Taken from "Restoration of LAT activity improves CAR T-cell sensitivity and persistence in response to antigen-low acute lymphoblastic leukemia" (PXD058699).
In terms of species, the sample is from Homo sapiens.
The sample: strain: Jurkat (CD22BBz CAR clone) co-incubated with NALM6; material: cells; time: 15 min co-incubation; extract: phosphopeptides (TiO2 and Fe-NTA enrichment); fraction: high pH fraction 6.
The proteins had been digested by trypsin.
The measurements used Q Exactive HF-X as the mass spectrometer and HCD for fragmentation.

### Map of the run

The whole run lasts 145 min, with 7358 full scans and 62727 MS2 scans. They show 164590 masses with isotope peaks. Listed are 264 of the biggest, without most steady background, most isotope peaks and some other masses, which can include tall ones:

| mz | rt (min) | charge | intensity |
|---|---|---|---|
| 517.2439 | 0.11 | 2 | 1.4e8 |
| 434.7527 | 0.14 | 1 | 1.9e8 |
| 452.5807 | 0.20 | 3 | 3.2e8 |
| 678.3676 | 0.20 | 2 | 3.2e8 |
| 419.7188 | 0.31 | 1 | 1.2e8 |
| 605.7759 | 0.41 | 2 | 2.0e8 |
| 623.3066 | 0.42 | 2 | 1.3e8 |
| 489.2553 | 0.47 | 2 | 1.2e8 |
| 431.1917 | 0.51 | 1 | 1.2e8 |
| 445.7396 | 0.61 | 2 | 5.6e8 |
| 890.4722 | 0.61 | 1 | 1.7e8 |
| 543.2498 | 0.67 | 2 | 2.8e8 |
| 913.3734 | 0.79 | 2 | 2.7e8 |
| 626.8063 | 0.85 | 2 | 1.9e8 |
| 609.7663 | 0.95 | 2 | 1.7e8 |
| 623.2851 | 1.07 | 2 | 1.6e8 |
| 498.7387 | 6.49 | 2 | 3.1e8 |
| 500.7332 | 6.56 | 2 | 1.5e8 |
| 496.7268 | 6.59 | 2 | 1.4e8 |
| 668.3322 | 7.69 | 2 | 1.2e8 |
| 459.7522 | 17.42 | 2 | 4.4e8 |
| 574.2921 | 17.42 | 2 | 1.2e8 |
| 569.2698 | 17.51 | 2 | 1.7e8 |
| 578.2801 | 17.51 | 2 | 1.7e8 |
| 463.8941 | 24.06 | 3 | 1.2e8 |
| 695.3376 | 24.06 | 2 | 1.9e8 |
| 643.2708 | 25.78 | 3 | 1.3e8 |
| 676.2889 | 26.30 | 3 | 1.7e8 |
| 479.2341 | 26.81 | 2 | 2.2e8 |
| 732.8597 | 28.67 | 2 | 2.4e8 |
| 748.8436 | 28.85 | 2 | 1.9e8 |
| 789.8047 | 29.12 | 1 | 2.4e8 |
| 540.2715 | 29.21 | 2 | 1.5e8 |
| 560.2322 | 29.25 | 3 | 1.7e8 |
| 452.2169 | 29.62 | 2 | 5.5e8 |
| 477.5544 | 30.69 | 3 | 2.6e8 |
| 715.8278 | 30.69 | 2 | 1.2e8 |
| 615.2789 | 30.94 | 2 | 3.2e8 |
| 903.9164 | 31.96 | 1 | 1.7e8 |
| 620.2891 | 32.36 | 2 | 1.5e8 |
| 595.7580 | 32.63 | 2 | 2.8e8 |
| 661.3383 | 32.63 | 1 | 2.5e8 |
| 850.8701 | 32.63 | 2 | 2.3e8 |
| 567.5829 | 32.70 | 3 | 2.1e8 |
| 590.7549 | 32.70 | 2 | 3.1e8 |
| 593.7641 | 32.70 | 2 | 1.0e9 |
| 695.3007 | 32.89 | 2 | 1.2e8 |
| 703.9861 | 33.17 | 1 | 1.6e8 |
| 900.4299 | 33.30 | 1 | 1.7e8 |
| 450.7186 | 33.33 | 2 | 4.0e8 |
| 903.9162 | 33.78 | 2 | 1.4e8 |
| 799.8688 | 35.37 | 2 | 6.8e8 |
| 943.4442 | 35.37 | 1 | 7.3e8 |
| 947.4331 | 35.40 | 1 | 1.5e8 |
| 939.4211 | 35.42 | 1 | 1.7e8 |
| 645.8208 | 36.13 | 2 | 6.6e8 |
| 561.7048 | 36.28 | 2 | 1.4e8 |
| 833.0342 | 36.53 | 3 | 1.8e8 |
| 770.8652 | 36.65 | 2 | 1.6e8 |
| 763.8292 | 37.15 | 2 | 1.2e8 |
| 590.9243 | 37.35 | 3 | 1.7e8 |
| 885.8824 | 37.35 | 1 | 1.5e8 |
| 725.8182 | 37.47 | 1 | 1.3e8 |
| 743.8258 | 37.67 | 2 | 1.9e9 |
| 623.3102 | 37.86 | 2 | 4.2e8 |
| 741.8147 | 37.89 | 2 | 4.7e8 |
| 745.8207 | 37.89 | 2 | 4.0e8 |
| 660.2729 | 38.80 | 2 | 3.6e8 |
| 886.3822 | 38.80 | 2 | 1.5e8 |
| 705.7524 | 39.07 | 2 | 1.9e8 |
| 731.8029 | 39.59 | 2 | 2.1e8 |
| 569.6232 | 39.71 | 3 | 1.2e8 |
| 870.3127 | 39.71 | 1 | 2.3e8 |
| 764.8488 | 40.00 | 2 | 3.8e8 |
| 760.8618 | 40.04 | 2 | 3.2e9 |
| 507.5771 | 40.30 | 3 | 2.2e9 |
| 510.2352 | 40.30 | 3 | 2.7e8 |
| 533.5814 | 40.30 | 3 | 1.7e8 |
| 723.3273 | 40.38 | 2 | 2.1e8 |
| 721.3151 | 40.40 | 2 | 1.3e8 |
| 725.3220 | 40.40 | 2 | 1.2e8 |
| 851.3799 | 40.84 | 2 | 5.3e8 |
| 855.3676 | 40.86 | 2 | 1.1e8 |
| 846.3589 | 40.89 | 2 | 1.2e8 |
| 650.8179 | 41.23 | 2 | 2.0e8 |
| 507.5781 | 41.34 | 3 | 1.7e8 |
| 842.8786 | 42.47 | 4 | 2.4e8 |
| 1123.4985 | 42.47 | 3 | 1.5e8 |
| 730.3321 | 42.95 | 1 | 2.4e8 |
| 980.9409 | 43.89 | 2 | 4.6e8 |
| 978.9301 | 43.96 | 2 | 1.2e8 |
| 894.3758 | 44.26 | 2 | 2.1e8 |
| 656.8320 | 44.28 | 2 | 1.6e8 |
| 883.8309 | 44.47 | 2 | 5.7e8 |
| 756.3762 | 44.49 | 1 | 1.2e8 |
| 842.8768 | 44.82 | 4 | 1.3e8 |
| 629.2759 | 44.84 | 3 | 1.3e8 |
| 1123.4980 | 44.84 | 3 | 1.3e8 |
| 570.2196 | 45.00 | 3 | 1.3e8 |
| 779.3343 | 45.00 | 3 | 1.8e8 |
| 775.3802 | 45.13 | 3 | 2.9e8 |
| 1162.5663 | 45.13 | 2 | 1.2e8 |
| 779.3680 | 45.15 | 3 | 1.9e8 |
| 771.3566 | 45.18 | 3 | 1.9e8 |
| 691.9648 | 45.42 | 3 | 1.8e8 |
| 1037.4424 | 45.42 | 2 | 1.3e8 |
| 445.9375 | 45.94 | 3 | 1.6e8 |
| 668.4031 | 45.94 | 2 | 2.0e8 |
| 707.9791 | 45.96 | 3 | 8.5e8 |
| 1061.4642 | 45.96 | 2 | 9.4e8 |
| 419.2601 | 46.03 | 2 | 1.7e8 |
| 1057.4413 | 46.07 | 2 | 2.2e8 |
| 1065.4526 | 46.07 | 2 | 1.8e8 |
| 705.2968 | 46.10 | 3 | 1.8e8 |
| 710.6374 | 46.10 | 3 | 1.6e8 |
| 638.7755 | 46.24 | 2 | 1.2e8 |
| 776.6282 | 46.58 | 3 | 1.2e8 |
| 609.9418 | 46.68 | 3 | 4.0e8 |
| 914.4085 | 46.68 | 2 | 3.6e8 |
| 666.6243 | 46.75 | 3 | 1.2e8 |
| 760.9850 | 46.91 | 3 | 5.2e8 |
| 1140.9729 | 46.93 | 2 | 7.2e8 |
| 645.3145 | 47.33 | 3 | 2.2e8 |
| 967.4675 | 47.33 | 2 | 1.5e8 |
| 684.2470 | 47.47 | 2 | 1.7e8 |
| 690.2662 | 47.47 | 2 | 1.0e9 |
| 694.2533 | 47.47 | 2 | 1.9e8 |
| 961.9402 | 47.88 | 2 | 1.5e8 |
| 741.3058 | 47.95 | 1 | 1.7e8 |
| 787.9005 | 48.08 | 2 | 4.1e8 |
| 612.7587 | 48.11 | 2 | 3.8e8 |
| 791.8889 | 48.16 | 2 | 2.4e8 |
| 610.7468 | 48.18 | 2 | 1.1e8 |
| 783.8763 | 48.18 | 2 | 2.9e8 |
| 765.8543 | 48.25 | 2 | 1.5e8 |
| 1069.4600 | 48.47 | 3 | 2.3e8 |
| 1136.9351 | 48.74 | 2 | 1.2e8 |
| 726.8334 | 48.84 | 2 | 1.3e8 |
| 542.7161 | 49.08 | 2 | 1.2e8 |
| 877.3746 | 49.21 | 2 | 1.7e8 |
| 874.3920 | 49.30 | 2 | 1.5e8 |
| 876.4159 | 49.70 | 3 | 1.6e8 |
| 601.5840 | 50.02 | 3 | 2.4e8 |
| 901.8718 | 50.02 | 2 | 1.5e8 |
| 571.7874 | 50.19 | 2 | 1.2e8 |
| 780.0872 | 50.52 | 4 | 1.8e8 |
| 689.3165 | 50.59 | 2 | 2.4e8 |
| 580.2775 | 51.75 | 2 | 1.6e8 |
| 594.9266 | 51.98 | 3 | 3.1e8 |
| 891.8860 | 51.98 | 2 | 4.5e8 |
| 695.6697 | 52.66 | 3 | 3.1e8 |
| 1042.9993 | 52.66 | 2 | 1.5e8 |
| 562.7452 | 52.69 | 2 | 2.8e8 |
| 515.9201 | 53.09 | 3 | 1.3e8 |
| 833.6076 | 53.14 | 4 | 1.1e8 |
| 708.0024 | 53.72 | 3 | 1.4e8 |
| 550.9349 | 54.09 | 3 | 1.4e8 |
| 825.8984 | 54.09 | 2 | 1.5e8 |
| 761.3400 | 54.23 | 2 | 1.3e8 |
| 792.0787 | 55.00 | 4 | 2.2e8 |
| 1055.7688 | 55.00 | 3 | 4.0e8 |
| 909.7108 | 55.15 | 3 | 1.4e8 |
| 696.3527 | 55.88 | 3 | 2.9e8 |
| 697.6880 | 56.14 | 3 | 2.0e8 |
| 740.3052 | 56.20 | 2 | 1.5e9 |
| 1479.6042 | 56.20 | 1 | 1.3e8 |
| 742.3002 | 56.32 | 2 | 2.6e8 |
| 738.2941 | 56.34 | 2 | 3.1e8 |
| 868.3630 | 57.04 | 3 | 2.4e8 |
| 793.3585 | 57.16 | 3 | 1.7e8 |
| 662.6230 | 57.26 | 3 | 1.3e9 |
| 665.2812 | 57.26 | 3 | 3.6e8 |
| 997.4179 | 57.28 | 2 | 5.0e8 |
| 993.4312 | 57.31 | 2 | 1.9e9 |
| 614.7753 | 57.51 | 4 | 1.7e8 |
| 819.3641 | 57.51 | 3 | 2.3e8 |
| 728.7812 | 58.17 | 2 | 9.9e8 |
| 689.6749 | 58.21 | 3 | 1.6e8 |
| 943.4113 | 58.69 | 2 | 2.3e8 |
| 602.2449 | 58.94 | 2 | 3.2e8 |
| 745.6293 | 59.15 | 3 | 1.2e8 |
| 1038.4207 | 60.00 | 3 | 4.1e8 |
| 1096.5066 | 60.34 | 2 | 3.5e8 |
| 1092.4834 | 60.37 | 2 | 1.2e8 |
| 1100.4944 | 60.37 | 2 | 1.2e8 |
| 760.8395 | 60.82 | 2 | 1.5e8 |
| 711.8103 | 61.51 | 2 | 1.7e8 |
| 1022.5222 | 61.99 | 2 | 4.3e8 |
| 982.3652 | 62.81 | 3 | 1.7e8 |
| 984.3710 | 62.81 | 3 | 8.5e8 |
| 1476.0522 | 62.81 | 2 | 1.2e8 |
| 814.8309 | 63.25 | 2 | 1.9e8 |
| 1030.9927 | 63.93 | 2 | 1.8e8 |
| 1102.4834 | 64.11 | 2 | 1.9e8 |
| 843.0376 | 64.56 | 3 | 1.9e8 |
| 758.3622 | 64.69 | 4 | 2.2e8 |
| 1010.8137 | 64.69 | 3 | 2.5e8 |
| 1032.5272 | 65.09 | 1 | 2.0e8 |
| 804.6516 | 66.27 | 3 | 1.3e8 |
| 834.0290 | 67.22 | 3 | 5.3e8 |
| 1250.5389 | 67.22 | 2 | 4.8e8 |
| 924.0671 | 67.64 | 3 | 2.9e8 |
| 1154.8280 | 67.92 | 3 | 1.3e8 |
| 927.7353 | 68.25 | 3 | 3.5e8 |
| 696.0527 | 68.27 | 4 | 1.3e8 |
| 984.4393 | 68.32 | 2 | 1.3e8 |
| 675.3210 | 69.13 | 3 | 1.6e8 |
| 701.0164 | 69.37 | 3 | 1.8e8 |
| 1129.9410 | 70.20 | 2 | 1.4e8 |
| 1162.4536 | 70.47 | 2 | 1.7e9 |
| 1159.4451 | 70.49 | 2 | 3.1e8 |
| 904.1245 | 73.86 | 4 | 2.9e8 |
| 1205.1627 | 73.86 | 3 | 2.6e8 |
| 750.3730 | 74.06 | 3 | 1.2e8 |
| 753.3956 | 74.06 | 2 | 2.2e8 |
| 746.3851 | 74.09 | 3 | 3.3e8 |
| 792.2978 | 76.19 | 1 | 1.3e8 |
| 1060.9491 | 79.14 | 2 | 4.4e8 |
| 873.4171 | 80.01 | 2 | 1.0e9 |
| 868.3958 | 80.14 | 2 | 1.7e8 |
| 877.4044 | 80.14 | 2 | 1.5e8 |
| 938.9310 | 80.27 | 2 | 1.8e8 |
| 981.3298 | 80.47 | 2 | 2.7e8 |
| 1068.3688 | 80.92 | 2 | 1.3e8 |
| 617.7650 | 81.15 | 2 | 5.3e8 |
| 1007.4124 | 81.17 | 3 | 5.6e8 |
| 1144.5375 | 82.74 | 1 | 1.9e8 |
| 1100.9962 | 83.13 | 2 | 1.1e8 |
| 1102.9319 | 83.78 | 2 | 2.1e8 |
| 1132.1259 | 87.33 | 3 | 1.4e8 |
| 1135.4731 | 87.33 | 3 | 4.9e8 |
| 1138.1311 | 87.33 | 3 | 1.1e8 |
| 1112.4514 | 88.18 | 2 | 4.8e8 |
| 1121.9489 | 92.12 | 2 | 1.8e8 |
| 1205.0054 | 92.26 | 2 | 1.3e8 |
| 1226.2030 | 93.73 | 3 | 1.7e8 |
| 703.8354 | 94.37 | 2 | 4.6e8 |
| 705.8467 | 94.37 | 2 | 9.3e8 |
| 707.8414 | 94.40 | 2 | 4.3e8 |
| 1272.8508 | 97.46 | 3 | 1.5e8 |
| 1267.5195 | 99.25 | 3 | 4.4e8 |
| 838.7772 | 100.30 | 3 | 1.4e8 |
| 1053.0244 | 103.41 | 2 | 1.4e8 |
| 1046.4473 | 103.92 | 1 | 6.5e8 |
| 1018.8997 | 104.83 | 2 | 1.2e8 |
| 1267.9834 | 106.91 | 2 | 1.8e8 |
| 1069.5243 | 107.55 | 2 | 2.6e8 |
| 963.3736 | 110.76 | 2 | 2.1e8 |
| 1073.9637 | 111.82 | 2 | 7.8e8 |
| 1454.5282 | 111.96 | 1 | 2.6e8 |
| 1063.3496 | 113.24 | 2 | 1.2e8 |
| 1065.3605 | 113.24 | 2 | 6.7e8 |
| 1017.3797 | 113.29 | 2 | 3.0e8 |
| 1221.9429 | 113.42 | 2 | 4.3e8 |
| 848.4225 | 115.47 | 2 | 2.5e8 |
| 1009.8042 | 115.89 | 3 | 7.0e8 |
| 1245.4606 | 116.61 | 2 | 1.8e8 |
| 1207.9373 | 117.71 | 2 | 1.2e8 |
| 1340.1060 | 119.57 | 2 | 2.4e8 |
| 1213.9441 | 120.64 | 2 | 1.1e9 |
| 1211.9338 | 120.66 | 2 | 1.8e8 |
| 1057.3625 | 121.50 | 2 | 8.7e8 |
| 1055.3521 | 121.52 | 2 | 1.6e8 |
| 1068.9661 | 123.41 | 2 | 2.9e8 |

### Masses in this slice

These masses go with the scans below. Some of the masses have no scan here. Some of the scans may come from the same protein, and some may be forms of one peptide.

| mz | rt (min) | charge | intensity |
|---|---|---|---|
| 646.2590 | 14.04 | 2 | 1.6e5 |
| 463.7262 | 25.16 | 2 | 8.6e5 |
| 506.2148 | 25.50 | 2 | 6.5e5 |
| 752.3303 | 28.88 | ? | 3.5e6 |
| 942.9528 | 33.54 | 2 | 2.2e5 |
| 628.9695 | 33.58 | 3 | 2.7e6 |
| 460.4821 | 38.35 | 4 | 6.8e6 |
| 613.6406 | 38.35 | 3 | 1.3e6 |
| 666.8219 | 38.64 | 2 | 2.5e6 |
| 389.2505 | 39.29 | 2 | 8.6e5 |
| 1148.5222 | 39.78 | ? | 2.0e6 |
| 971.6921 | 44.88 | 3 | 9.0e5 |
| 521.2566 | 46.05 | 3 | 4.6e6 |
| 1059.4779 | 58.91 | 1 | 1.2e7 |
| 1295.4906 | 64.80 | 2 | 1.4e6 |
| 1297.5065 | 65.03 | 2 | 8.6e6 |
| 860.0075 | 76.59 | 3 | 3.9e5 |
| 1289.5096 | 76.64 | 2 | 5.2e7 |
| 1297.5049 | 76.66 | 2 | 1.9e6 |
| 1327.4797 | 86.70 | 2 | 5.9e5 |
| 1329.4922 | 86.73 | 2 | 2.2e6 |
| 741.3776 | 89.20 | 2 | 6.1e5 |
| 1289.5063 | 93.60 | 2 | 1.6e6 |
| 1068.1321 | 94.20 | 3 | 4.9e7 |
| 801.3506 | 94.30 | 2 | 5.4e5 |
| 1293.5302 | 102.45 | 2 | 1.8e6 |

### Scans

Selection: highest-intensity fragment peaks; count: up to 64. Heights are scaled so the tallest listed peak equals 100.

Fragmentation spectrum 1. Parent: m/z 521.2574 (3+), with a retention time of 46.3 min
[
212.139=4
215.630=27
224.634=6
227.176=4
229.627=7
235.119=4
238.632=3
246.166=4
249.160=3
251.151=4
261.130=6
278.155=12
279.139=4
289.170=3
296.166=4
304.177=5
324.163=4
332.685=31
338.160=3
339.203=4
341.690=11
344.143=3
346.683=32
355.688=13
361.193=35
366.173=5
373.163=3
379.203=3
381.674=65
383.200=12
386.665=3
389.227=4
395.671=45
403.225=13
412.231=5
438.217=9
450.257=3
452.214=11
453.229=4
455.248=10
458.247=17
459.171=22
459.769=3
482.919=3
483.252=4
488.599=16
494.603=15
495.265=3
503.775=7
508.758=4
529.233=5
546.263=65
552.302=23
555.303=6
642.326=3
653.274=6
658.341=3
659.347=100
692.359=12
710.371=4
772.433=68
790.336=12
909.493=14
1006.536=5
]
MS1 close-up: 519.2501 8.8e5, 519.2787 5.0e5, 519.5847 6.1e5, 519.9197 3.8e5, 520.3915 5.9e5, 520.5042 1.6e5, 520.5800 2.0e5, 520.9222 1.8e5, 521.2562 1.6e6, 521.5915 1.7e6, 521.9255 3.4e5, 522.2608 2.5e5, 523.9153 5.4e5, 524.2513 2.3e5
Ion assignments:
y5	659.347
y6	772.433
y4	546.263
b6(2+)	395.671
b3-98	361.193
b6-98(2+)	346.683
y9(2+)	552.302
b3	459.171
b4-98	458.247
precursor-98(3+)	488.599
y7	909.493
b7-98(2+)	403.225
b2	278.155
y3	383.200
b6	790.336
b6-98	692.359
b7(2+)	452.214
y7(2+)	455.248
b4-98(2+)	229.627
y8(2+)	503.775
b2-17	261.130
b5-98	555.303
b5	653.274
y8	1006.536
y3-17	366.173
y4-17	529.233
y11(3+) iso1	483.252
y2-17	279.139
internal LL	227.176
internal PH	235.119
b8(2+)	508.758
y2	296.166
internal HL	251.151
y11(3+)	482.919
y5-17	642.326
b8-98(2+)	459.769
b6-18(2+)	386.665
y8-17(2+)	495.265
internal R[Label:13C(6)]T[Phospho]	344.143
Peptide matches:
#1 DR[Label:13C(6)]T[Phospho]PPHLLYSDR[Label:13C(6)], 99%
Source protein: Putative RNA-binding protein 15B (RBM15B, Q8NDT2)

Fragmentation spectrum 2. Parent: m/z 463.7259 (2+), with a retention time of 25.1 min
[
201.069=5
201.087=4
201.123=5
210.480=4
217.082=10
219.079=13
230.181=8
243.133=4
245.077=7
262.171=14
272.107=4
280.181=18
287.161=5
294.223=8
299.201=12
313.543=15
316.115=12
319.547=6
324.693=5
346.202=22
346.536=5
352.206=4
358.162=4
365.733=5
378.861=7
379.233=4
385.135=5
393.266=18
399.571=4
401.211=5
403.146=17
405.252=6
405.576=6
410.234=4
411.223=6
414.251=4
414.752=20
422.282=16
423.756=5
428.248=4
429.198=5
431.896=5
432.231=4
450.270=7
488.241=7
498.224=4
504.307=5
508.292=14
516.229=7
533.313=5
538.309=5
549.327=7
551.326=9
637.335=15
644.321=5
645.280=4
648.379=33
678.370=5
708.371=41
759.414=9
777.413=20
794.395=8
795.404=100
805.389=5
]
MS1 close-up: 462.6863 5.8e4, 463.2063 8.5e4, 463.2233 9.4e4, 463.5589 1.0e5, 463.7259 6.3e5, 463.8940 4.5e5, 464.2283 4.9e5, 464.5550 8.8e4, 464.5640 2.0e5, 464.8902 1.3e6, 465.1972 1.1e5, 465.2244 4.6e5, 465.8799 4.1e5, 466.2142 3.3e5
Ion assignments:
y7	795.404
y6	708.371
y2	280.181
y3	393.266
internal SAED	403.146
y5	637.335
y4	508.292
y2-18	262.171
b2	219.079
internal AED	316.115
b2-18	201.069
internal AEDI	429.198
b3-18	272.107
internal EDI	358.162
Peptide matches:
#1 MSAEDIEK[Label:2H(4)], 99%
Source protein: Malignant T-cell-amplified sequence 1 (MCTS1, Q9ULC4) (or a close relative)

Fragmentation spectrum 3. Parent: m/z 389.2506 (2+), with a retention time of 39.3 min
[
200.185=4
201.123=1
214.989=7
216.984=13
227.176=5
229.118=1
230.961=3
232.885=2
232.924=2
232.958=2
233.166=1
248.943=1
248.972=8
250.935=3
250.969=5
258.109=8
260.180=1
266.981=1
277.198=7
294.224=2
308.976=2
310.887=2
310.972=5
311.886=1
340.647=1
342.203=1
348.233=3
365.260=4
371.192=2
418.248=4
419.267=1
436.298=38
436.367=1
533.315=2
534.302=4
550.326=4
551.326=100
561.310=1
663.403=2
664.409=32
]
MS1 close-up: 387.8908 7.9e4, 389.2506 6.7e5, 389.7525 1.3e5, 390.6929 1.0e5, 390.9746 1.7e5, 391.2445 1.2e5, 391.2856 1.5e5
Ion assignments:
y5	551.326
y4	436.298
y6	664.409
internal DAA	258.109
y2-17	277.198
b2	227.176
y3	365.260
y5-17	534.302
y3-17	348.233
internal IDAA	371.192
y5-18	533.315
y2	294.224
internal ID	229.118
internal ID-28	201.123
b3	342.203
Peptide matches:
#1 IIDAALR[Label:13C(6)], 99%
Source protein: Cytochrome c oxidase subunit 5A, mitochondrial (COX5A, P20674)

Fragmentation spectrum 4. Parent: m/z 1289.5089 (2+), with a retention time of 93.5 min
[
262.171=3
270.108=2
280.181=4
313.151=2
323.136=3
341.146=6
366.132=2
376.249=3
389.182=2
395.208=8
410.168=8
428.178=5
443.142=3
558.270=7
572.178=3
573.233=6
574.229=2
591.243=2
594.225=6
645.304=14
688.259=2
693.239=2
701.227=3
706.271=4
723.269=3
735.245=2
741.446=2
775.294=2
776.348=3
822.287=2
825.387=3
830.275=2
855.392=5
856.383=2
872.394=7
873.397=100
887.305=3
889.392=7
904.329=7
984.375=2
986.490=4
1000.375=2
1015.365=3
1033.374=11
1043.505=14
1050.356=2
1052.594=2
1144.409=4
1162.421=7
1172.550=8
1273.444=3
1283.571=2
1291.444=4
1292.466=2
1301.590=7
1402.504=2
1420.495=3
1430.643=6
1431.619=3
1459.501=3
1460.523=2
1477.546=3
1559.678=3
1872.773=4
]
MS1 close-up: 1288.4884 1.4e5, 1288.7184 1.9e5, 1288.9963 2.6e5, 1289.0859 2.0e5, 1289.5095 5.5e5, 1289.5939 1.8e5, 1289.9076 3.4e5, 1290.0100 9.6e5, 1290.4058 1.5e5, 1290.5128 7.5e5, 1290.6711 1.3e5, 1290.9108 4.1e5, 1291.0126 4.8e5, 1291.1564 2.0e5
Ion assignments:
y7	873.397
y9	1043.505
y5	645.304
y10	1172.550
y3	395.208
y4	558.270
y11	1301.590
b4-17	341.146
internal PMSYD	594.225
y12	1430.643
b5-17	428.178
y7-18	855.392
y2	280.181
b7-17	706.271
y8	986.490
y16-98	1872.773
internal PMSYDE	723.269
y6	776.348
y13	1559.678
y2-18	262.171
y7-17	856.383
internal SYD	366.132
b6-17	591.243
b3-17	270.108
y11-18	1283.571
Peptide matches:
#1 QASASYDS[Phospho]EEEEEGLPMSYDEK[Label:2H(4)], 99%
Source protein: Bromodomain-containing protein 3 (BRD3, Q15059)

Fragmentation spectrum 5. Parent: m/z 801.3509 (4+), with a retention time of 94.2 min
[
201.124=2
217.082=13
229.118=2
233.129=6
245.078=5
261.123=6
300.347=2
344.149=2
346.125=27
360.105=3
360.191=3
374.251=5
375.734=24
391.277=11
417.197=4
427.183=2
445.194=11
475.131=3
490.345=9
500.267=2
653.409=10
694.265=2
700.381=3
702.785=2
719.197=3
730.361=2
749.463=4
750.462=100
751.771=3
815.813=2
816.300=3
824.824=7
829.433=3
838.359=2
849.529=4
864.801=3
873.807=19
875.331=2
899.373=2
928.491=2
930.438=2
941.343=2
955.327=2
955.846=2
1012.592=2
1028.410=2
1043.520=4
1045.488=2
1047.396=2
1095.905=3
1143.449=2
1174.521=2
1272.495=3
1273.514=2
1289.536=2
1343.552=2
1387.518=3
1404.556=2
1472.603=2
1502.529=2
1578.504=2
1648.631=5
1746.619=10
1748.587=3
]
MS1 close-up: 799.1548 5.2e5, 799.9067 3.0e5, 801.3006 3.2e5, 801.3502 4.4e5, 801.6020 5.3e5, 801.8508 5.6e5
Ion assignments:
y6	750.462
b3	346.125
y6(2+)	375.734
b2	217.082
y3	391.277
b4	445.194
y5	653.409
y4	490.345
internal PY-28	233.129
internal PY	261.123
y3-17	374.251
internal DE	245.078
y7	849.529
a4	417.197
internal YVP	360.191
b20(2+)	1095.905
internal DED	360.105
internal DEDD	475.131
internal EV-28	201.124
internal EV	229.118
b14	1472.603
y8	1012.592
b4-18	427.183
b13	1343.552
internal DEV	344.149
Peptide matches:
#1 TDEVPAGGSR[Label:13C(6)]S[Phospho]EAEDEDDEDYVPYVPLR[Label:13C(6)], 50%
#2 TDEVPAGGS[Phospho]R[Label:13C(6)]SEAEDEDDEDYVPYVPLR[Label:13C(6)], 35%
Positional isomers that this scan does not fully resolve.
Source protein: Probable ATP-dependent RNA helicase DDX41 (DDX41, Q9UJV9)

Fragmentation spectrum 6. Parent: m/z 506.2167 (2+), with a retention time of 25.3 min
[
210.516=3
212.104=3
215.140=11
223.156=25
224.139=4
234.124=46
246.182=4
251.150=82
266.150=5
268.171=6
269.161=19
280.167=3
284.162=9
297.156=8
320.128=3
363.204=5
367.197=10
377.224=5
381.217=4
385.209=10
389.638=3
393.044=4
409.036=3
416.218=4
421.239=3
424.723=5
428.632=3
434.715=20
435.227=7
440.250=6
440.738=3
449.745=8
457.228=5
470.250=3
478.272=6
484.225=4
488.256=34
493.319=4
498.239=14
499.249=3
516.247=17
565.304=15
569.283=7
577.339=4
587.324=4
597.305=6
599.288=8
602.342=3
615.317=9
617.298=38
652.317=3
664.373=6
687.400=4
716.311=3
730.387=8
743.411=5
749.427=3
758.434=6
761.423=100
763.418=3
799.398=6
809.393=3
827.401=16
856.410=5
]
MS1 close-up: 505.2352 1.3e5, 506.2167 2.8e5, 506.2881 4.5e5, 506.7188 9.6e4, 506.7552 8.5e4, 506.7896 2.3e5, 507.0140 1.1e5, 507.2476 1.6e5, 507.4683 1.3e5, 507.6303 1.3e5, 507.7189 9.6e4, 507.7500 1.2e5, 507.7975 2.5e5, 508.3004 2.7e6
Ion assignments:
y5	617.298
y4	488.256
y5-18	599.288
b3-98	297.156
y6	730.387
y7-98	799.398
y2	268.171
precursor-98(2+)	457.228
y4-18	470.250
Peptide matches:
#1 NS[Phospho]LEGYSR[Label:13C(6)], 99%
Source protein: Putative RNA-binding protein 15B (RBM15B, Q8NDT2)

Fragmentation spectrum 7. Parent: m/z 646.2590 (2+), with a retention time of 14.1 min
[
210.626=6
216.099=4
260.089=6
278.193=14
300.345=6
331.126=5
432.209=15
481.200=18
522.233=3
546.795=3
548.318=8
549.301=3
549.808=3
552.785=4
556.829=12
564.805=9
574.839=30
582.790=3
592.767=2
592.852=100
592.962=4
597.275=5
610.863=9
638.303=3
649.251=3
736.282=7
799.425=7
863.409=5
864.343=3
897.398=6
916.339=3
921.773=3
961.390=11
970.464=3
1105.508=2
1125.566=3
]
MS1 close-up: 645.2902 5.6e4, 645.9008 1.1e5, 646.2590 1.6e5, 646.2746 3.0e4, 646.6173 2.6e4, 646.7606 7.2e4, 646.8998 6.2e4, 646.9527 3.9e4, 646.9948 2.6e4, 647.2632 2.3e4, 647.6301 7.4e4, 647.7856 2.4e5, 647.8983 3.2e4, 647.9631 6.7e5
Ion assignments:
y9(2+)	481.200
y9-98(2+)	432.209
y2	278.193
y9	961.390
y6	736.282
internal SGD	260.089
y9-64	897.398
precursor-98(2+)	597.275
y9-98	863.409
b4	331.126
b3	216.099
y8	864.343
y6-98	638.303
y5	649.251
Peptide matches:
#1 ASGDPGASGM[Oxidation]S[Phospho]PR[Label:13C(6)], 98%
Source protein: Putative RNA-binding protein 15B (RBM15B, Q8NDT2)

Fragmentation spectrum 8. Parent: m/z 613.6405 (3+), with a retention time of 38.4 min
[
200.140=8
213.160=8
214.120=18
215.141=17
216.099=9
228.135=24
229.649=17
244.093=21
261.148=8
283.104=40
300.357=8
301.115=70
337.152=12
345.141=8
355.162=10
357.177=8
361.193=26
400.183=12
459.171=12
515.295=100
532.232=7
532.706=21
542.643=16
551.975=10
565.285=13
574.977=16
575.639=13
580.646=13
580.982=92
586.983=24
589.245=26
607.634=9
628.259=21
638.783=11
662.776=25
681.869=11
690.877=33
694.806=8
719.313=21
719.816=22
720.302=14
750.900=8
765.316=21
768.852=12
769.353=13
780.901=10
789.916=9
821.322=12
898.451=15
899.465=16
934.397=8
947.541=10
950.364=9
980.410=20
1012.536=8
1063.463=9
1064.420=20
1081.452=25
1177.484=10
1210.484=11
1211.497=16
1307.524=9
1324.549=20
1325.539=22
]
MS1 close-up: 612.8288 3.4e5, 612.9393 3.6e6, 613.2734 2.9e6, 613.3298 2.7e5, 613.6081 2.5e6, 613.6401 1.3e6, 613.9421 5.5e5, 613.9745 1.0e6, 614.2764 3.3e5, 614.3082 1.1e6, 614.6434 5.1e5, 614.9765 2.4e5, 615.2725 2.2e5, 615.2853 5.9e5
Ion assignments: none
Peptide matches: not identified

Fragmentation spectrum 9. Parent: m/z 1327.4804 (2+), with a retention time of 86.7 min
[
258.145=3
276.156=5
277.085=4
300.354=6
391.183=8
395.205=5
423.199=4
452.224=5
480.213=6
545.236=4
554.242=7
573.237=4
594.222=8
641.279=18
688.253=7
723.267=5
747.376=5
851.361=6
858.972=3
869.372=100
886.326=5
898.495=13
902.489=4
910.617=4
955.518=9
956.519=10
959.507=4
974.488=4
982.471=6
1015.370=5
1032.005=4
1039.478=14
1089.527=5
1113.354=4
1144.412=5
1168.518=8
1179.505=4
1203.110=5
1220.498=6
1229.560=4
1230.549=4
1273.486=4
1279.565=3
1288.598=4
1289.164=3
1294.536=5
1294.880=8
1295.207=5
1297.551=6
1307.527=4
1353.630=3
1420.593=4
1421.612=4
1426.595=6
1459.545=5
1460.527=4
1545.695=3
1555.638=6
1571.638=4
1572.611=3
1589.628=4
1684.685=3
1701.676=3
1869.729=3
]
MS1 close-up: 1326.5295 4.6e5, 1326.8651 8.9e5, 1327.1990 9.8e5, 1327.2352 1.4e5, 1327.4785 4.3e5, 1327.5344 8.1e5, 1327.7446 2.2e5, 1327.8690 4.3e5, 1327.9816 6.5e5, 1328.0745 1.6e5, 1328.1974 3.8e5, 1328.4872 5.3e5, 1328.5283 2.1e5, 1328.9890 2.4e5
Ion assignments:
y7	869.372
y5	641.279
y9	1039.478
y3	391.183
internal PMSYD	594.222
y10	1168.518
y4	554.242
y12	1426.595
y11	1297.551
y8	982.471
y13	1555.638
y7-18	851.361
y19(2+)	1144.412
y2	276.156
internal PMSYDE	723.267
y11-18	1279.565
y14	1684.685
y2-18	258.145
Peptide matches:
#1 QAS[Phospho]ASYDS[Phospho]EEEEEGLPMSYDEK, 25%
#2 QASAS[Phospho]YDS[Phospho]EEEEEGLPMSYDEK, 20%
#3 QAS[Phospho]AS[Phospho]YDSEEEEEGLPMSYDEK, 20%
#4 QASAS[Phospho]Y[Phospho]DSEEEEEGLPMSYDEK, 15%
Positional isomers that this scan does not fully resolve.
Source protein: Bromodomain-containing protein 3 (BRD3, Q15059), if the peptide is right

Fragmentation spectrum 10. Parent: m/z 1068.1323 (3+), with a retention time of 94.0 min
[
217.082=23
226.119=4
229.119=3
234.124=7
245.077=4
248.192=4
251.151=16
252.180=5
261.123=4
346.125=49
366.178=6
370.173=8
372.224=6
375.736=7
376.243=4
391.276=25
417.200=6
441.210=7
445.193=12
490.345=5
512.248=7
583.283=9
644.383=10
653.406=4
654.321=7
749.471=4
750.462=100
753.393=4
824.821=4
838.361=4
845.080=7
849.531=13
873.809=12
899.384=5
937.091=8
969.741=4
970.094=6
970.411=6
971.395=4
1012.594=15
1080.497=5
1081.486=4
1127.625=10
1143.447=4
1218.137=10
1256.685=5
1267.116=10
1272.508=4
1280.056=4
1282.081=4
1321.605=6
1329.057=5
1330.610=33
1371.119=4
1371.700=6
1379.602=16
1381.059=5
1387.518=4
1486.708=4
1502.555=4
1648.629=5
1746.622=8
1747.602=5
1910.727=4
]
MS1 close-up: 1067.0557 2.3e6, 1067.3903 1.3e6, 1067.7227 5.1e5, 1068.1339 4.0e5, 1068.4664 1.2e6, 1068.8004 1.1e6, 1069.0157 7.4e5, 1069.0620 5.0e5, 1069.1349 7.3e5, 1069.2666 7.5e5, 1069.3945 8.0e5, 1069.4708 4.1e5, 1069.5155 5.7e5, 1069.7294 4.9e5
Ion assignments:
y6	750.462
b3	346.125
y24-98(2+)	1330.610
y3	391.276
b2	217.082
y24(2+)	1379.602
y8	1012.594
y7	849.531
b4	445.193
y9	1127.625
y6(2+)	375.736
a4	417.200
y11	1371.700
y4	490.345
internal DE	245.077
y12	1486.708
internal PY	261.123
y5	653.406
y23-98(2+)	1282.081
b12	1272.508
internal PAG	226.119
internal EV	229.119
Peptide matches:
#1 TDEVPAGGS[Phospho]R[Label:13C(6)]SEAEDEDDEDYVPYVPLR[Label:13C(6)], 50%
#2 TDEVPAGGSR[Label:13C(6)]S[Phospho]EAEDEDDEDYVPYVPLR[Label:13C(6)], 45%
Positional isomers that this scan does not fully resolve.
Source protein: Probable ATP-dependent RNA helicase DDX41 (DDX41, Q9UJV9)

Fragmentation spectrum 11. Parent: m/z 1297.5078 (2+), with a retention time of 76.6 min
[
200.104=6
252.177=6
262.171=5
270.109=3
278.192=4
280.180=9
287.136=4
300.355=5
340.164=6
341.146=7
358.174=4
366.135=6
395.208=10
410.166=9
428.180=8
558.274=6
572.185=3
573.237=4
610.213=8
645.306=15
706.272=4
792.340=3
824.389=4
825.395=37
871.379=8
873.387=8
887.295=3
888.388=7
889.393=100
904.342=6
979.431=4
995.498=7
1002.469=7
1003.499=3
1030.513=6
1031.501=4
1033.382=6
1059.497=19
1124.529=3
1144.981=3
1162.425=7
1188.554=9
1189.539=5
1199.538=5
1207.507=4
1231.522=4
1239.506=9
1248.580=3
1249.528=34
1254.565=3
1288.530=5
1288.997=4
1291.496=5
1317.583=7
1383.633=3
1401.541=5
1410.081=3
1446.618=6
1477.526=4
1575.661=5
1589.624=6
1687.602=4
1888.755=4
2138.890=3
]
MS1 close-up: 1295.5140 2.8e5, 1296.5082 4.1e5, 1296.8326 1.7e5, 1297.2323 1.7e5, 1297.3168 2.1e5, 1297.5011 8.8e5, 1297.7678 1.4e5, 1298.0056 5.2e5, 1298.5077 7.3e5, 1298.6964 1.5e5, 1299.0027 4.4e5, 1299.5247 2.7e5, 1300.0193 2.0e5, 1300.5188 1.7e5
Against scan 4, this peptide measures about 16.00 Da heavier. The peaks in common include that scan's y2, y3, y4 and y5. Moved by the same mass: that scan's y6 to 792.340, y7 to 889.393, y8 to 1002.469, y9 to 1059.497, y10 to 1188.554.
Ion assignments:
y7	889.393
y7-64	825.395
y9	1059.497
y5	645.306
y3	395.208
y2	280.180
y10	1188.554
y7-18	871.379
b5-17	428.180
y8	1002.469
b4-17	341.146
y11	1317.583
y9-64	995.498
b2	200.104
y4	558.274
b4-18	340.164
y12	1446.618
y2-18	262.171
y13	1575.661
y16-98	1888.755
b4	358.174
b3	287.136
precursor-17(2+)	1288.997
b7-17	706.272
b15-18	1687.602
y18-98	2138.890
b3-17	270.109
y6	792.340
Peptide matches:
#1 QASASYDS[Phospho]EEEEEGLPM[Oxidation]SYDEK[Label:2H(4)], 98%
Source protein: Bromodomain-containing protein 3 (BRD3, Q15059)

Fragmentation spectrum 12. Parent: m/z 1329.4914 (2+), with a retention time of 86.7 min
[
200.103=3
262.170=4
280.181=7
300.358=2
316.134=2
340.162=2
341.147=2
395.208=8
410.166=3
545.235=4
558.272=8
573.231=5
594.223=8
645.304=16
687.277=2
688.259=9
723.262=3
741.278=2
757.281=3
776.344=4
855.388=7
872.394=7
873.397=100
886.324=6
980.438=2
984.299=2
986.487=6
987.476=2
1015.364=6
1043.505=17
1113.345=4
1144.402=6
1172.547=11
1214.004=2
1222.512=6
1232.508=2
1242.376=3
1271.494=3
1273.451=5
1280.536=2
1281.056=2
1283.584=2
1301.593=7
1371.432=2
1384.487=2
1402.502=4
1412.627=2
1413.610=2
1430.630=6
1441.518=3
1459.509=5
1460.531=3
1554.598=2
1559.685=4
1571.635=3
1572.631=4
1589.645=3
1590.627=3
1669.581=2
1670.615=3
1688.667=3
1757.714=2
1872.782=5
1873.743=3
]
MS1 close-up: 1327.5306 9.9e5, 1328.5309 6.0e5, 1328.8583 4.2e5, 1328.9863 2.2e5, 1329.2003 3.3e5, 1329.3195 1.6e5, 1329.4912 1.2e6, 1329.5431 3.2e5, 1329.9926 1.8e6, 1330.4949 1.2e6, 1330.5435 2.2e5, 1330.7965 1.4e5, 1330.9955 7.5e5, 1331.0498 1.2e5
Compared with scan 4, this peptide measures about 79.97 Da heavier. Shared peaks include that scan's y6, y7, y8, y9, y10, y11, y12 and y13.
Ion assignments:
y7	873.397
y9	1043.505
y5	645.304
y10	1172.547
internal PMSYD	594.223
y4	558.272
y3	395.208
y7-18	855.388
y2	280.181
y11	1301.593
y12	1430.630
y8	986.487
y16-98	1872.782
y6	776.344
y2-18	262.170
y13	1559.685
internal PMSYDE	723.262
b2	200.103
b4-18	340.162
b4-17	341.147
y11-18	1283.584
y12-17	1413.610
y12-18	1412.627
internal PMS	316.134
Peptide matches:
#1 QASAS[Phospho]YDS[Phospho]EEEEEGLPMSYDEK[Label:2H(4)], 70%
#2 QAS[Phospho]ASYDS[Phospho]EEEEEGLPMSYDEK[Label:2H(4)], 15%
#3 QASASY[Phospho]DS[Phospho]EEEEEGLPMSYDEK[Label:2H(4)], 5%
Positional isomers that this scan does not fully resolve.
Source protein: Bromodomain-containing protein 3 (BRD3, Q15059)

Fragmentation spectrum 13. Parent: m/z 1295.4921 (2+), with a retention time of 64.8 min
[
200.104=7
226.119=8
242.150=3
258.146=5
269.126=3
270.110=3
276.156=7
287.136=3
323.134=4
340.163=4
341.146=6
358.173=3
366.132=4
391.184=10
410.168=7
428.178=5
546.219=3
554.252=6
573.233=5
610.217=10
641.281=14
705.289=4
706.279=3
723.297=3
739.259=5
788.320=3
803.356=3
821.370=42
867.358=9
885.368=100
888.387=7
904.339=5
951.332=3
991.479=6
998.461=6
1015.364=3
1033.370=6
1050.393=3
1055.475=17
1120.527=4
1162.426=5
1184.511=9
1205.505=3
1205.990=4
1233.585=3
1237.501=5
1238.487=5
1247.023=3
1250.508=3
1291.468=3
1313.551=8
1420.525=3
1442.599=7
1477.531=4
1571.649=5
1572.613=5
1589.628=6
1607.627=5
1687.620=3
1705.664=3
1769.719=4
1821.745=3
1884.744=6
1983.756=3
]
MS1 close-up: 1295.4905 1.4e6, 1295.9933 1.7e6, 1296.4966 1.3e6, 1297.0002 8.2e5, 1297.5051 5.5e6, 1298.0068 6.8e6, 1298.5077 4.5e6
Against scan 11, the neutral mass is about 4.03 Da lighter. The peaks in common include scan 11's b2, b3 and b4. Shifted by that mass: that scan's y2 to 276.156, y3 to 391.184, y4 to 554.252, y5 to 641.281, y6 to 788.320.
Ion assignments:
y7	885.368
y7-64	821.370
y9	1055.475
y5	641.281
y3	391.184
internal PM[Oxidation]SYD	610.217
y10	1184.511
y7-18	867.358
y11	1313.551
b2	200.104
y12	1442.599
y2	276.156
b4-17	341.146
y9-64	991.479
y16-98	1884.744
y4	554.252
y8	998.461
b5-17	428.178
y2-18	258.146
b15-98	1607.627
y13	1571.649
internal PM[Oxidation]SYDE	739.259
y10-64	1120.527
b4-18	340.163
internal SYD	366.132
b7-18	705.289
y15-98	1769.719
b3	287.136
b3-17	270.110
b10-98	1050.393
b4	358.173
b15-18	1687.620
b3-18	269.126
b7-17	706.279
y6	788.320
b7	723.297
Peptide matches:
#1 QASASYDS[Phospho]EEEEEGLPM[Oxidation]SYDEK, 99%
Source protein: Bromodomain-containing protein 3 (BRD3, Q15059)

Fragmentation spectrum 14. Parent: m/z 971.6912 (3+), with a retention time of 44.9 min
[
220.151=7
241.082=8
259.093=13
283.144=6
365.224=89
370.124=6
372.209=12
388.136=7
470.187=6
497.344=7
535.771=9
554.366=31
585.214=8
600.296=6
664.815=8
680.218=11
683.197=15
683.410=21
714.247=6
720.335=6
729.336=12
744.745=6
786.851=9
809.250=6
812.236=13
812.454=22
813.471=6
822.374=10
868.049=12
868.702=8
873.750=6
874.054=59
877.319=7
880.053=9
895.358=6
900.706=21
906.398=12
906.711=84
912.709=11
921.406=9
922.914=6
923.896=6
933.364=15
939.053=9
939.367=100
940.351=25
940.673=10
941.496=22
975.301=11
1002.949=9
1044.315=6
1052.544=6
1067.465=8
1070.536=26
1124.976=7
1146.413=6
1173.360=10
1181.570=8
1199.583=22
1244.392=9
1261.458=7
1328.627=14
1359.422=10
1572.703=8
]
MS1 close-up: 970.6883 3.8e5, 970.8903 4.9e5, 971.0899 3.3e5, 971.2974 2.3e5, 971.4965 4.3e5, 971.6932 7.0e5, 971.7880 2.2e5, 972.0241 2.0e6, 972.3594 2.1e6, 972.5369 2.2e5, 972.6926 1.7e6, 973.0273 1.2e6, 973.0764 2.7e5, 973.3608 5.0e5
Ion assignments: none
Peptide matches: no confident match

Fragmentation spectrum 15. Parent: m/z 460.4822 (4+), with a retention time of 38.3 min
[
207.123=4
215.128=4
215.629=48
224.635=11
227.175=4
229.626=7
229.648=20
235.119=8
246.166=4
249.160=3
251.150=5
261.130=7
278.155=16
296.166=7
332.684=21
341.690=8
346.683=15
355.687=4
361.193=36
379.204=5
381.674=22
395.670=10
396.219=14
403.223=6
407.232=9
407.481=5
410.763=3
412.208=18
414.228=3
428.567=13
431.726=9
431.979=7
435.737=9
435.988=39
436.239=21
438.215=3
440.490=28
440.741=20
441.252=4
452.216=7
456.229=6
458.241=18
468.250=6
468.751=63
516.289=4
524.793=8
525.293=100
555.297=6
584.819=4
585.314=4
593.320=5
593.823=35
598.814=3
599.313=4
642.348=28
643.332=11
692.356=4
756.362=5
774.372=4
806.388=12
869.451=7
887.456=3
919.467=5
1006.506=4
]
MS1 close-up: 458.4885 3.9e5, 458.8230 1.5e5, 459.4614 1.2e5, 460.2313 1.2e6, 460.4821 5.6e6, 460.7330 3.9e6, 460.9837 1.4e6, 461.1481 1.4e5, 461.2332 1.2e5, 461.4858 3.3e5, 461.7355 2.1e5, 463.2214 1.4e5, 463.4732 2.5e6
Relative to scan 1, the neutral mass is about 277.15 Da heavier. Shared peaks include that scan's b2, b6(2+), b7(2+) and y2. Moved by the same mass, divided by the ion's charge: scan 1's y7(2+) to 593.823 (y9(2+) here), y8(2+) to 642.348 (y10(2+) here).
Ion assignments:
y8(2+)	525.293
y7(2+)	468.751
precursor-98(4+)	435.988
b3-98	361.193
y9(2+)	593.823
y10(2+)	642.348
precursor-98(4+) iso1	436.239
y3(2+)	229.648
y6(2+)	412.208
b4-98	458.241
b2	278.155
b6-98(2+)	346.683
y9(3+)	396.219
y10(3+)	428.567
y6-17	806.388
b6(2+)	395.670
y13(4+)	431.726
internal PH	235.119
y2	296.166
b4-98(2+)	229.626
y13(4+) iso1	431.979
b7(2+)	452.216
b2-17	261.130
precursor-17(4+)	456.229
b5-98	555.297
b7-98(2+)	403.223
y7-17	919.467
internal HL	251.150
internal LL	227.175
b6-98	692.356
y8-18(2+)	516.289
y9-17(2+)	585.314
b10-98(2+)	584.819
internal PH-28	207.123
Peptide matches:
#1 DR[Label:13C(6)]T[Phospho]PPHLLYSDR[Label:13C(6)]DR[Label:13C(6)], 99%
Source protein: Putative RNA-binding protein 15B (RBM15B, Q8NDT2)

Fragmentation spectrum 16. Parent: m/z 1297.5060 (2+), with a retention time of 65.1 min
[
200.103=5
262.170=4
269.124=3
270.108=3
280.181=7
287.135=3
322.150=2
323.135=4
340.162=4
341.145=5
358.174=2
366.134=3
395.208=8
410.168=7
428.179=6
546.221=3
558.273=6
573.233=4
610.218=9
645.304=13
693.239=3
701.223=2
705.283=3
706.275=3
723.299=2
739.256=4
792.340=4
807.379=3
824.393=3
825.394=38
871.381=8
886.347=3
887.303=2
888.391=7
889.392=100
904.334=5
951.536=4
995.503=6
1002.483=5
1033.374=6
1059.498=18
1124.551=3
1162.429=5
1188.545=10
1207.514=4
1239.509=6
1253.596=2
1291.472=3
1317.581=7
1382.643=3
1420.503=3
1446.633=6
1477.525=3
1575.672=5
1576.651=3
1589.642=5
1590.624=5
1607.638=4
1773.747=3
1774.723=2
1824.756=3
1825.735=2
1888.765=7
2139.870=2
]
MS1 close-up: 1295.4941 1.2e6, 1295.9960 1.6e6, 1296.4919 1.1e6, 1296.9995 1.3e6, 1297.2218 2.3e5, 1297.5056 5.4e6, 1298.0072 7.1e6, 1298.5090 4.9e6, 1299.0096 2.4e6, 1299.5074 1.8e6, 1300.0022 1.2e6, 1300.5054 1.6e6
Same precursor as scan 11, but 11 min earlier. Shared peaks include scan 11's y6, y7, y8, y9, y10, y11, y12 and y13.
Ion assignments:
y7	889.392
y7-64	825.394
y9	1059.498
y5	645.304
y10	1188.545
internal PM[Oxidation]SYD	610.218
y7-18	871.381
y3	395.208
y16-98	1888.765
y2	280.181
y11	1317.581
y12	1446.633
b5-17	428.179
y9-64	995.503
y4	558.273
b4-17	341.145
b2	200.103
y8	1002.483
y13	1575.672
y2-18	262.170
b4-18	340.162
y6	792.340
b15-98	1607.638
y15-98	1773.747
b3-18	269.124
b7-18	705.283
b3-17	270.108
b7-17	706.275
y10-64	1124.551
b3	287.135
b7	723.299
b4	358.174
Peptide matches:
#1 QASASYDS[Phospho]EEEEEGLPM[Oxidation]SYDEK[Label:2H(4)], 99%
Source protein: Bromodomain-containing protein 3 (BRD3, Q15059)

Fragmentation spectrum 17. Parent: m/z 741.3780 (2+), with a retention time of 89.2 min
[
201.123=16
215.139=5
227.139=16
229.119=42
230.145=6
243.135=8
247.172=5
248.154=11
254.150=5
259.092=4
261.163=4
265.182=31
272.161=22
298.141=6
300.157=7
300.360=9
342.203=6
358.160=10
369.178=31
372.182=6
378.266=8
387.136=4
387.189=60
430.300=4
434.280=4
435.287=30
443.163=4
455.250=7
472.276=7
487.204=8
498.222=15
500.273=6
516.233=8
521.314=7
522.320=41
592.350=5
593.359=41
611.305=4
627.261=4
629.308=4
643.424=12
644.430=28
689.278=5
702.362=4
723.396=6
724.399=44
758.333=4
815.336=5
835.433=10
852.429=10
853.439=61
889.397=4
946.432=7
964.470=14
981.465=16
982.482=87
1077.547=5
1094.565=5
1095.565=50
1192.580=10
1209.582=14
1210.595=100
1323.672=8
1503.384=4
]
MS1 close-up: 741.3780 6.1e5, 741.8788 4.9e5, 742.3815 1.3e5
Ion assignments:
y11	1210.595
y9	982.482
y8	853.439
b4	387.189
y10	1095.565
y7	724.399
internal ID	229.119
y6	593.359
y5	522.320
b4-18	369.178
y2	265.182
y4	435.287
b3	272.161
internal ID-28	201.123
y9-18	964.470
y2-17	248.154
y8-18	835.433
y11-18	1192.580
internal DLE	358.160
y12	1323.672
y3	378.266
internal DLEE	487.204
internal LE	243.135
a5	472.276
internal AID	300.157
b5	500.273
internal IDL	342.203
internal LE-28	215.139
y10-18	1077.547
b3-18	254.150
y2-18	247.172
b6-18	611.305
b8	889.397
internal EE	259.092
Peptide matches:
#1 SAIDLEEMASGLNK[Label:2H(4)], 99%
Source protein: Signal recognition particle subunit SRP54 (SRP54, P61011)

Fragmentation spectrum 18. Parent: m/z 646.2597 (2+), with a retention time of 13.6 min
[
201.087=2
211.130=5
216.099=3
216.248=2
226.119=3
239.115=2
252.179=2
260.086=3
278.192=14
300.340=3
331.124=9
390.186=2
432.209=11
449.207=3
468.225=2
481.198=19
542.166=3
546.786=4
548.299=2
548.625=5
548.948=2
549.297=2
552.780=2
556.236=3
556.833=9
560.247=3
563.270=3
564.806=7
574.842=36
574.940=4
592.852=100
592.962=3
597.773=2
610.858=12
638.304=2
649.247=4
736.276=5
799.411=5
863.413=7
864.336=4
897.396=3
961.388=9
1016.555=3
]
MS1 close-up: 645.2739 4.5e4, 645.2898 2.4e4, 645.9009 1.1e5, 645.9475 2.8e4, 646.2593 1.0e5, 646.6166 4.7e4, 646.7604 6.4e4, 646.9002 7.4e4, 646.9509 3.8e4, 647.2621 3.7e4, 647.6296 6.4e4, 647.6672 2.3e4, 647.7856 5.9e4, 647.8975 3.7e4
The same precursor as scan 7 and at about the same time. Recurring here: scan 7's b3, b4, y2, y5, y6, y8, y9 and y9(2+).
Ion assignments:
y9(2+)	481.198
y2	278.192
y9-98(2+)	432.209
y9	961.388
b4	331.124
y9-98	863.413
y6	736.276
y8	864.336
y5	649.247
y9-64	897.396
b3	216.099
internal PGA	226.119
b7	556.236
internal SGD	260.086
y6-98	638.304
Peptide matches:
#1 ASGDPGASGM[Oxidation]S[Phospho]PR[Label:13C(6)], 98%
Source protein: Putative RNA-binding protein 15B (RBM15B, Q8NDT2)

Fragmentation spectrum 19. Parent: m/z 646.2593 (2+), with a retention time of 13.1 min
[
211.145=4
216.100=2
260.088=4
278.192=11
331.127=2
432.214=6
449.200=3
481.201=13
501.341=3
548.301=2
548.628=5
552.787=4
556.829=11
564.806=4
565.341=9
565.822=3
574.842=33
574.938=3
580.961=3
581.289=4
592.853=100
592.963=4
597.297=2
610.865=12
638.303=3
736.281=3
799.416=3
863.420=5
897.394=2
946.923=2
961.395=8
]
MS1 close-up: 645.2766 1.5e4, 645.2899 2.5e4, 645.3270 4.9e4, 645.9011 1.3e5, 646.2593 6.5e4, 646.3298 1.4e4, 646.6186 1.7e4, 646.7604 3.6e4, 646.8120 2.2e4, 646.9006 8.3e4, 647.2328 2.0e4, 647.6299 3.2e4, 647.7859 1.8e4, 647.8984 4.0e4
Same precursor as scan 7. Shared peaks include scan 7's b3, b4, y2, y6, y9 and y9(2+).
Ion assignments:
y9(2+)	481.201
y2	278.192
y9	961.395
y9-98(2+)	432.214
y9-98	863.420
internal SGD	260.088
y6-98	638.303
y6	736.281
y9-64(2+)	449.200
b4	331.127
b3	216.100
y9-64	897.394
Peptide matches:
#1 ASGDPGASGM[Oxidation]S[Phospho]PR[Label:13C(6)], 65%
#2 ASGDPGAS[Phospho]GM[Oxidation]SPR[Label:13C(6)], 15%
Positional isomers that this scan does not fully resolve.
Source protein: Putative RNA-binding protein 15B (RBM15B, Q8NDT2)

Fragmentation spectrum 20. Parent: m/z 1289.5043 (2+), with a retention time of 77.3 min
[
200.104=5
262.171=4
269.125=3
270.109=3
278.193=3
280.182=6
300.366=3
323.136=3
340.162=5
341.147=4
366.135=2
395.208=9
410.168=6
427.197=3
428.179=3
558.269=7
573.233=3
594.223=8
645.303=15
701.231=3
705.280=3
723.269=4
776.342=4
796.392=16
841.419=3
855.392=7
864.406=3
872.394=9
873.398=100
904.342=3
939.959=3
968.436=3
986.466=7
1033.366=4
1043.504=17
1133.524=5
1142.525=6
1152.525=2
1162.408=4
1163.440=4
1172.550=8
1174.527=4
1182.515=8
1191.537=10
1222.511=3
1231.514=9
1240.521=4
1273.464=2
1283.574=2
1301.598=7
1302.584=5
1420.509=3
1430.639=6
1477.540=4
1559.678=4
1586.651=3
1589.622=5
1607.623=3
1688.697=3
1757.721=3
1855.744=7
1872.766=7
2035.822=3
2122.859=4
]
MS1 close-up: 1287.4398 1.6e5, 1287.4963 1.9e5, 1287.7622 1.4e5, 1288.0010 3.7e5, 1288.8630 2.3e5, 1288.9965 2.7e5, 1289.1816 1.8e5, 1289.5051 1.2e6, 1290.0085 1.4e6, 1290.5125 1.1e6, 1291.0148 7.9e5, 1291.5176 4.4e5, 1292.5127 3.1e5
The same precursor as scan 4, but 16 min earlier. The peaks in common include that scan's y5, y6, y7, y9, y10, y11, y12 and y13.
Ion assignments:
y7	873.398
y9	1043.504
y5	645.303
y3	395.208
y10	1172.550
internal PMSYD	594.223
y7-18	855.392
y4	558.269
y16-98	1872.766
y15	1855.744
y11	1301.598
y2	280.182
y12	1430.639
b4-18	340.162
b2	200.104
b4-17	341.147
y2-18	262.171
y13	1559.678
precursor-98(2+)	1240.521
internal PMSYDE	723.269
y6	776.342
y18-98	2122.859
b15-98	1607.623
b3-17	270.109
b5-17	428.179
y17-98	2035.822
b5-18	427.197
y15-98	1757.721
b7-18	705.280
b3-18	269.125
y14	1688.697
y11-18	1283.574
Peptide matches:
#1 QASASYDS[Phospho]EEEEEGLPMSYDEK[Label:2H(4)], 99%
Source protein: Bromodomain-containing protein 3 (BRD3, Q15059)

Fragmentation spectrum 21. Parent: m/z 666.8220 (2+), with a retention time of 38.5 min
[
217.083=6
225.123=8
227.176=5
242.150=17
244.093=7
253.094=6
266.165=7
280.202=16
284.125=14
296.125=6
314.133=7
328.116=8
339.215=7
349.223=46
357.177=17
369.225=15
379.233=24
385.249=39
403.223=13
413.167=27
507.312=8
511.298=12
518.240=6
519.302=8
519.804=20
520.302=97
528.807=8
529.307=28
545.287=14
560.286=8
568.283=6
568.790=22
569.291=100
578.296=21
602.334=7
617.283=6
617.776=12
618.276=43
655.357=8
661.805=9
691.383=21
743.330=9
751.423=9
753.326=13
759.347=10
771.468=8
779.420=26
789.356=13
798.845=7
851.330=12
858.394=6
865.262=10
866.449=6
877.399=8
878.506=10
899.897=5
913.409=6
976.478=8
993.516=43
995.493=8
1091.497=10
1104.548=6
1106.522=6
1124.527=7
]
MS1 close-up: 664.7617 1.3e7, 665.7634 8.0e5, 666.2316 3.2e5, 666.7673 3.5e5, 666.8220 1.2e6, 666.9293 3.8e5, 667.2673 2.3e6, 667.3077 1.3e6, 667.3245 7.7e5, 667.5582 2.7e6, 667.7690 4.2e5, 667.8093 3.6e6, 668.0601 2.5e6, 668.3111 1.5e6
Ion assignments:
y10-98	993.516
y8-98	779.420
b2	242.150
b3	357.177
y10	1091.497
y8	877.399
y9	976.478
y5-98	507.312
b2-17	225.123
Peptide matches:
#1 LQDVSGQLSS[Phospho]SK[Label:2H(4)], 30%
#2 LQDVSGQLS[Phospho]SSK[Label:2H(4)], 25%
#3 LQDVSGQLSSS[Phospho]K[Label:2H(4)], 20%
Positional isomers that this scan does not fully resolve.
Source protein: Bromodomain-containing protein 3 (BRD3, Q15059), if the peptide is right

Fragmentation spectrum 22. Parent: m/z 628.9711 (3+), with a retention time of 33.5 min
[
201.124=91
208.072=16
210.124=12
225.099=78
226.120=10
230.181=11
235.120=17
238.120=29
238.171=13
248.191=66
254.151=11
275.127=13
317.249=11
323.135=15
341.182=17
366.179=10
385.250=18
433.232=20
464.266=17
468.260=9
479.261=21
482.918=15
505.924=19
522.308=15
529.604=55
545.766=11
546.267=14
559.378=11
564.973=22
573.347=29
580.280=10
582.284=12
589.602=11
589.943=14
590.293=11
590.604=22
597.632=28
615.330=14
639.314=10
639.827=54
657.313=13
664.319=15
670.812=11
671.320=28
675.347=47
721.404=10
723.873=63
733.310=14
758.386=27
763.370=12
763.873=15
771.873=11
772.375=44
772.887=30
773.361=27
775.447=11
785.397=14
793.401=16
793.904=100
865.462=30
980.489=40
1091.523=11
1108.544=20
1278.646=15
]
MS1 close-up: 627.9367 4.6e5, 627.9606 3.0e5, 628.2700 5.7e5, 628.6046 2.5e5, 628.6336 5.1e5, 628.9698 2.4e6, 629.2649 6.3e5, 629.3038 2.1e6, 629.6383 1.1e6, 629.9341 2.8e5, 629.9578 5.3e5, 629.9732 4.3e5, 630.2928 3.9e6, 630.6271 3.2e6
Ion assignments:
y16-98(2+)	793.904
b2	201.124
y2	248.191
y14(2+)	723.873
y12(2+)	639.827
y13(2+)	675.347
y9	980.489
y8	865.462
y15-98(2+)	758.386
y8(2+)	433.232
y10	1108.544
y3	385.250
b4-98	341.182
internal HP	235.120
y4	522.308
y12	1278.646
y10-17(2+)	546.267
internal HH	275.127
internal PAGLQD	582.284
y10-18(2+)	545.766
y10-17	1091.523
y2-18	230.181
b3-18	254.151
y6	721.404
internal PAG	226.120
Peptide matches:
#1 SLAS[Phospho]PAGLQDGSAQHHPK[Label:2H(4)], 99%
Source protein: BLOC-3 complex member HPS4 (HPS4, Q9NQG7)

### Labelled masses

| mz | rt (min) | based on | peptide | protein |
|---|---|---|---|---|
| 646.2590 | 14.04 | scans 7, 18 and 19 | ASGDPGASGM[Oxidation]S[Phospho]PR[Label:13C(6)] | RBM15B |
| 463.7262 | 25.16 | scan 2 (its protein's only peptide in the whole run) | MSAEDIEK[Label:2H(4)] | MCTS1 (or a close relative) (rests on one peptide) |
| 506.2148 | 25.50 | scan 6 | NS[Phospho]LEGYSR[Label:13C(6)] | RBM15B |
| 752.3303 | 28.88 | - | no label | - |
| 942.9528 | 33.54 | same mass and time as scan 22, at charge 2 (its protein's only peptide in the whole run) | SLAS[Phospho]PAGLQDGSAQHHPK[Label:2H(4)] | HPS4 (rests on one peptide) |
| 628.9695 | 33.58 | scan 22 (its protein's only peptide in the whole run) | SLAS[Phospho]PAGLQDGSAQHHPK[Label:2H(4)] | HPS4 (rests on one peptide) |
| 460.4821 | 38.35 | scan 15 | DR[Label:13C(6)]T[Phospho]PPHLLYSDR[Label:13C(6)]DR[Label:13C(6)] | RBM15B |
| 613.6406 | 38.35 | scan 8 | no label | - |
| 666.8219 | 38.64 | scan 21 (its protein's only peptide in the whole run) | LQDVSGQLSS[Phospho]SK[Label:2H(4)] (only a guess) | BRD3, if the peptide is right (rests on one peptide) |
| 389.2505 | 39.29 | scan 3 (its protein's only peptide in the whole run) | IIDAALR[Label:13C(6)] | COX5A (rests on one peptide) |
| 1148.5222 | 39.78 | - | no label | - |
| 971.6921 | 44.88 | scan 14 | no label | - |
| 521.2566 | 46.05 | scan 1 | DR[Label:13C(6)]T[Phospho]PPHLLYSDR[Label:13C(6)] | RBM15B |
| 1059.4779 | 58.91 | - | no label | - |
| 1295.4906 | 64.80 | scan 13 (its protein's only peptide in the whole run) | QASASYDS[Phospho]EEEEEGLPM[Oxidation]SYDEK | BRD3 (rests on one peptide) |
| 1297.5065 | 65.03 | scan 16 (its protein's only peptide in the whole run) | QASASYDS[Phospho]EEEEEGLPM[Oxidation]SYDEK[Label:2H(4)] | BRD3 (rests on one peptide) |
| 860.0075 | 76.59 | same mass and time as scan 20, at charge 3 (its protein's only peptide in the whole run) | QASASYDS[Phospho]EEEEEGLPMSYDEK[Label:2H(4)] | BRD3 (rests on one peptide) |
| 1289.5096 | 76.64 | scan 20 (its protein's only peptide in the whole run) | QASASYDS[Phospho]EEEEEGLPMSYDEK[Label:2H(4)] | BRD3 (rests on one peptide) |
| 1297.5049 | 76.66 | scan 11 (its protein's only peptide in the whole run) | QASASYDS[Phospho]EEEEEGLPM[Oxidation]SYDEK[Label:2H(4)] | BRD3 (rests on one peptide) |
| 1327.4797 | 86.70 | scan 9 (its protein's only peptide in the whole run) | QAS[Phospho]ASYDS[Phospho]EEEEEGLPMSYDEK (only a guess) | BRD3, if the peptide is right (rests on one peptide) |
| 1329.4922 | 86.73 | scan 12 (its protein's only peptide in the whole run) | QASAS[Phospho]YDS[Phospho]EEEEEGLPMSYDEK[Label:2H(4)] (site uncertain) | BRD3 (rests on one peptide) |
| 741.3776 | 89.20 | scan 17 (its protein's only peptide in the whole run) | SAIDLEEMASGLNK[Label:2H(4)] | SRP54 (rests on one peptide) |
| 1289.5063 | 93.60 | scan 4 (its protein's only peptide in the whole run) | QASASYDS[Phospho]EEEEEGLPMSYDEK[Label:2H(4)] | BRD3 (rests on one peptide) |
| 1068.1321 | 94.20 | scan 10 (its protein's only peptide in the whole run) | TDEVPAGGS[Phospho]R[Label:13C(6)]SEAEDEDDEDYVPYVPLR[Label:13C(6)] (site uncertain) | DDX41 (rests on one peptide) |
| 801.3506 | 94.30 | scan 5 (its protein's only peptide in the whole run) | TDEVPAGGSR[Label:13C(6)]S[Phospho]EAEDEDDEDYVPYVPLR[Label:13C(6)] (site uncertain) | DDX41 (rests on one peptide) |
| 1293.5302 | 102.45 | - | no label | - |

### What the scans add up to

- Scans 1, 6, 7, 15, 18 and 19: 4 peptides of Putative RNA-binding protein 15B (RBM15B, Q8NDT2). These scans cover residues 99-111, 530-543 and 561-568 of its 890 residues.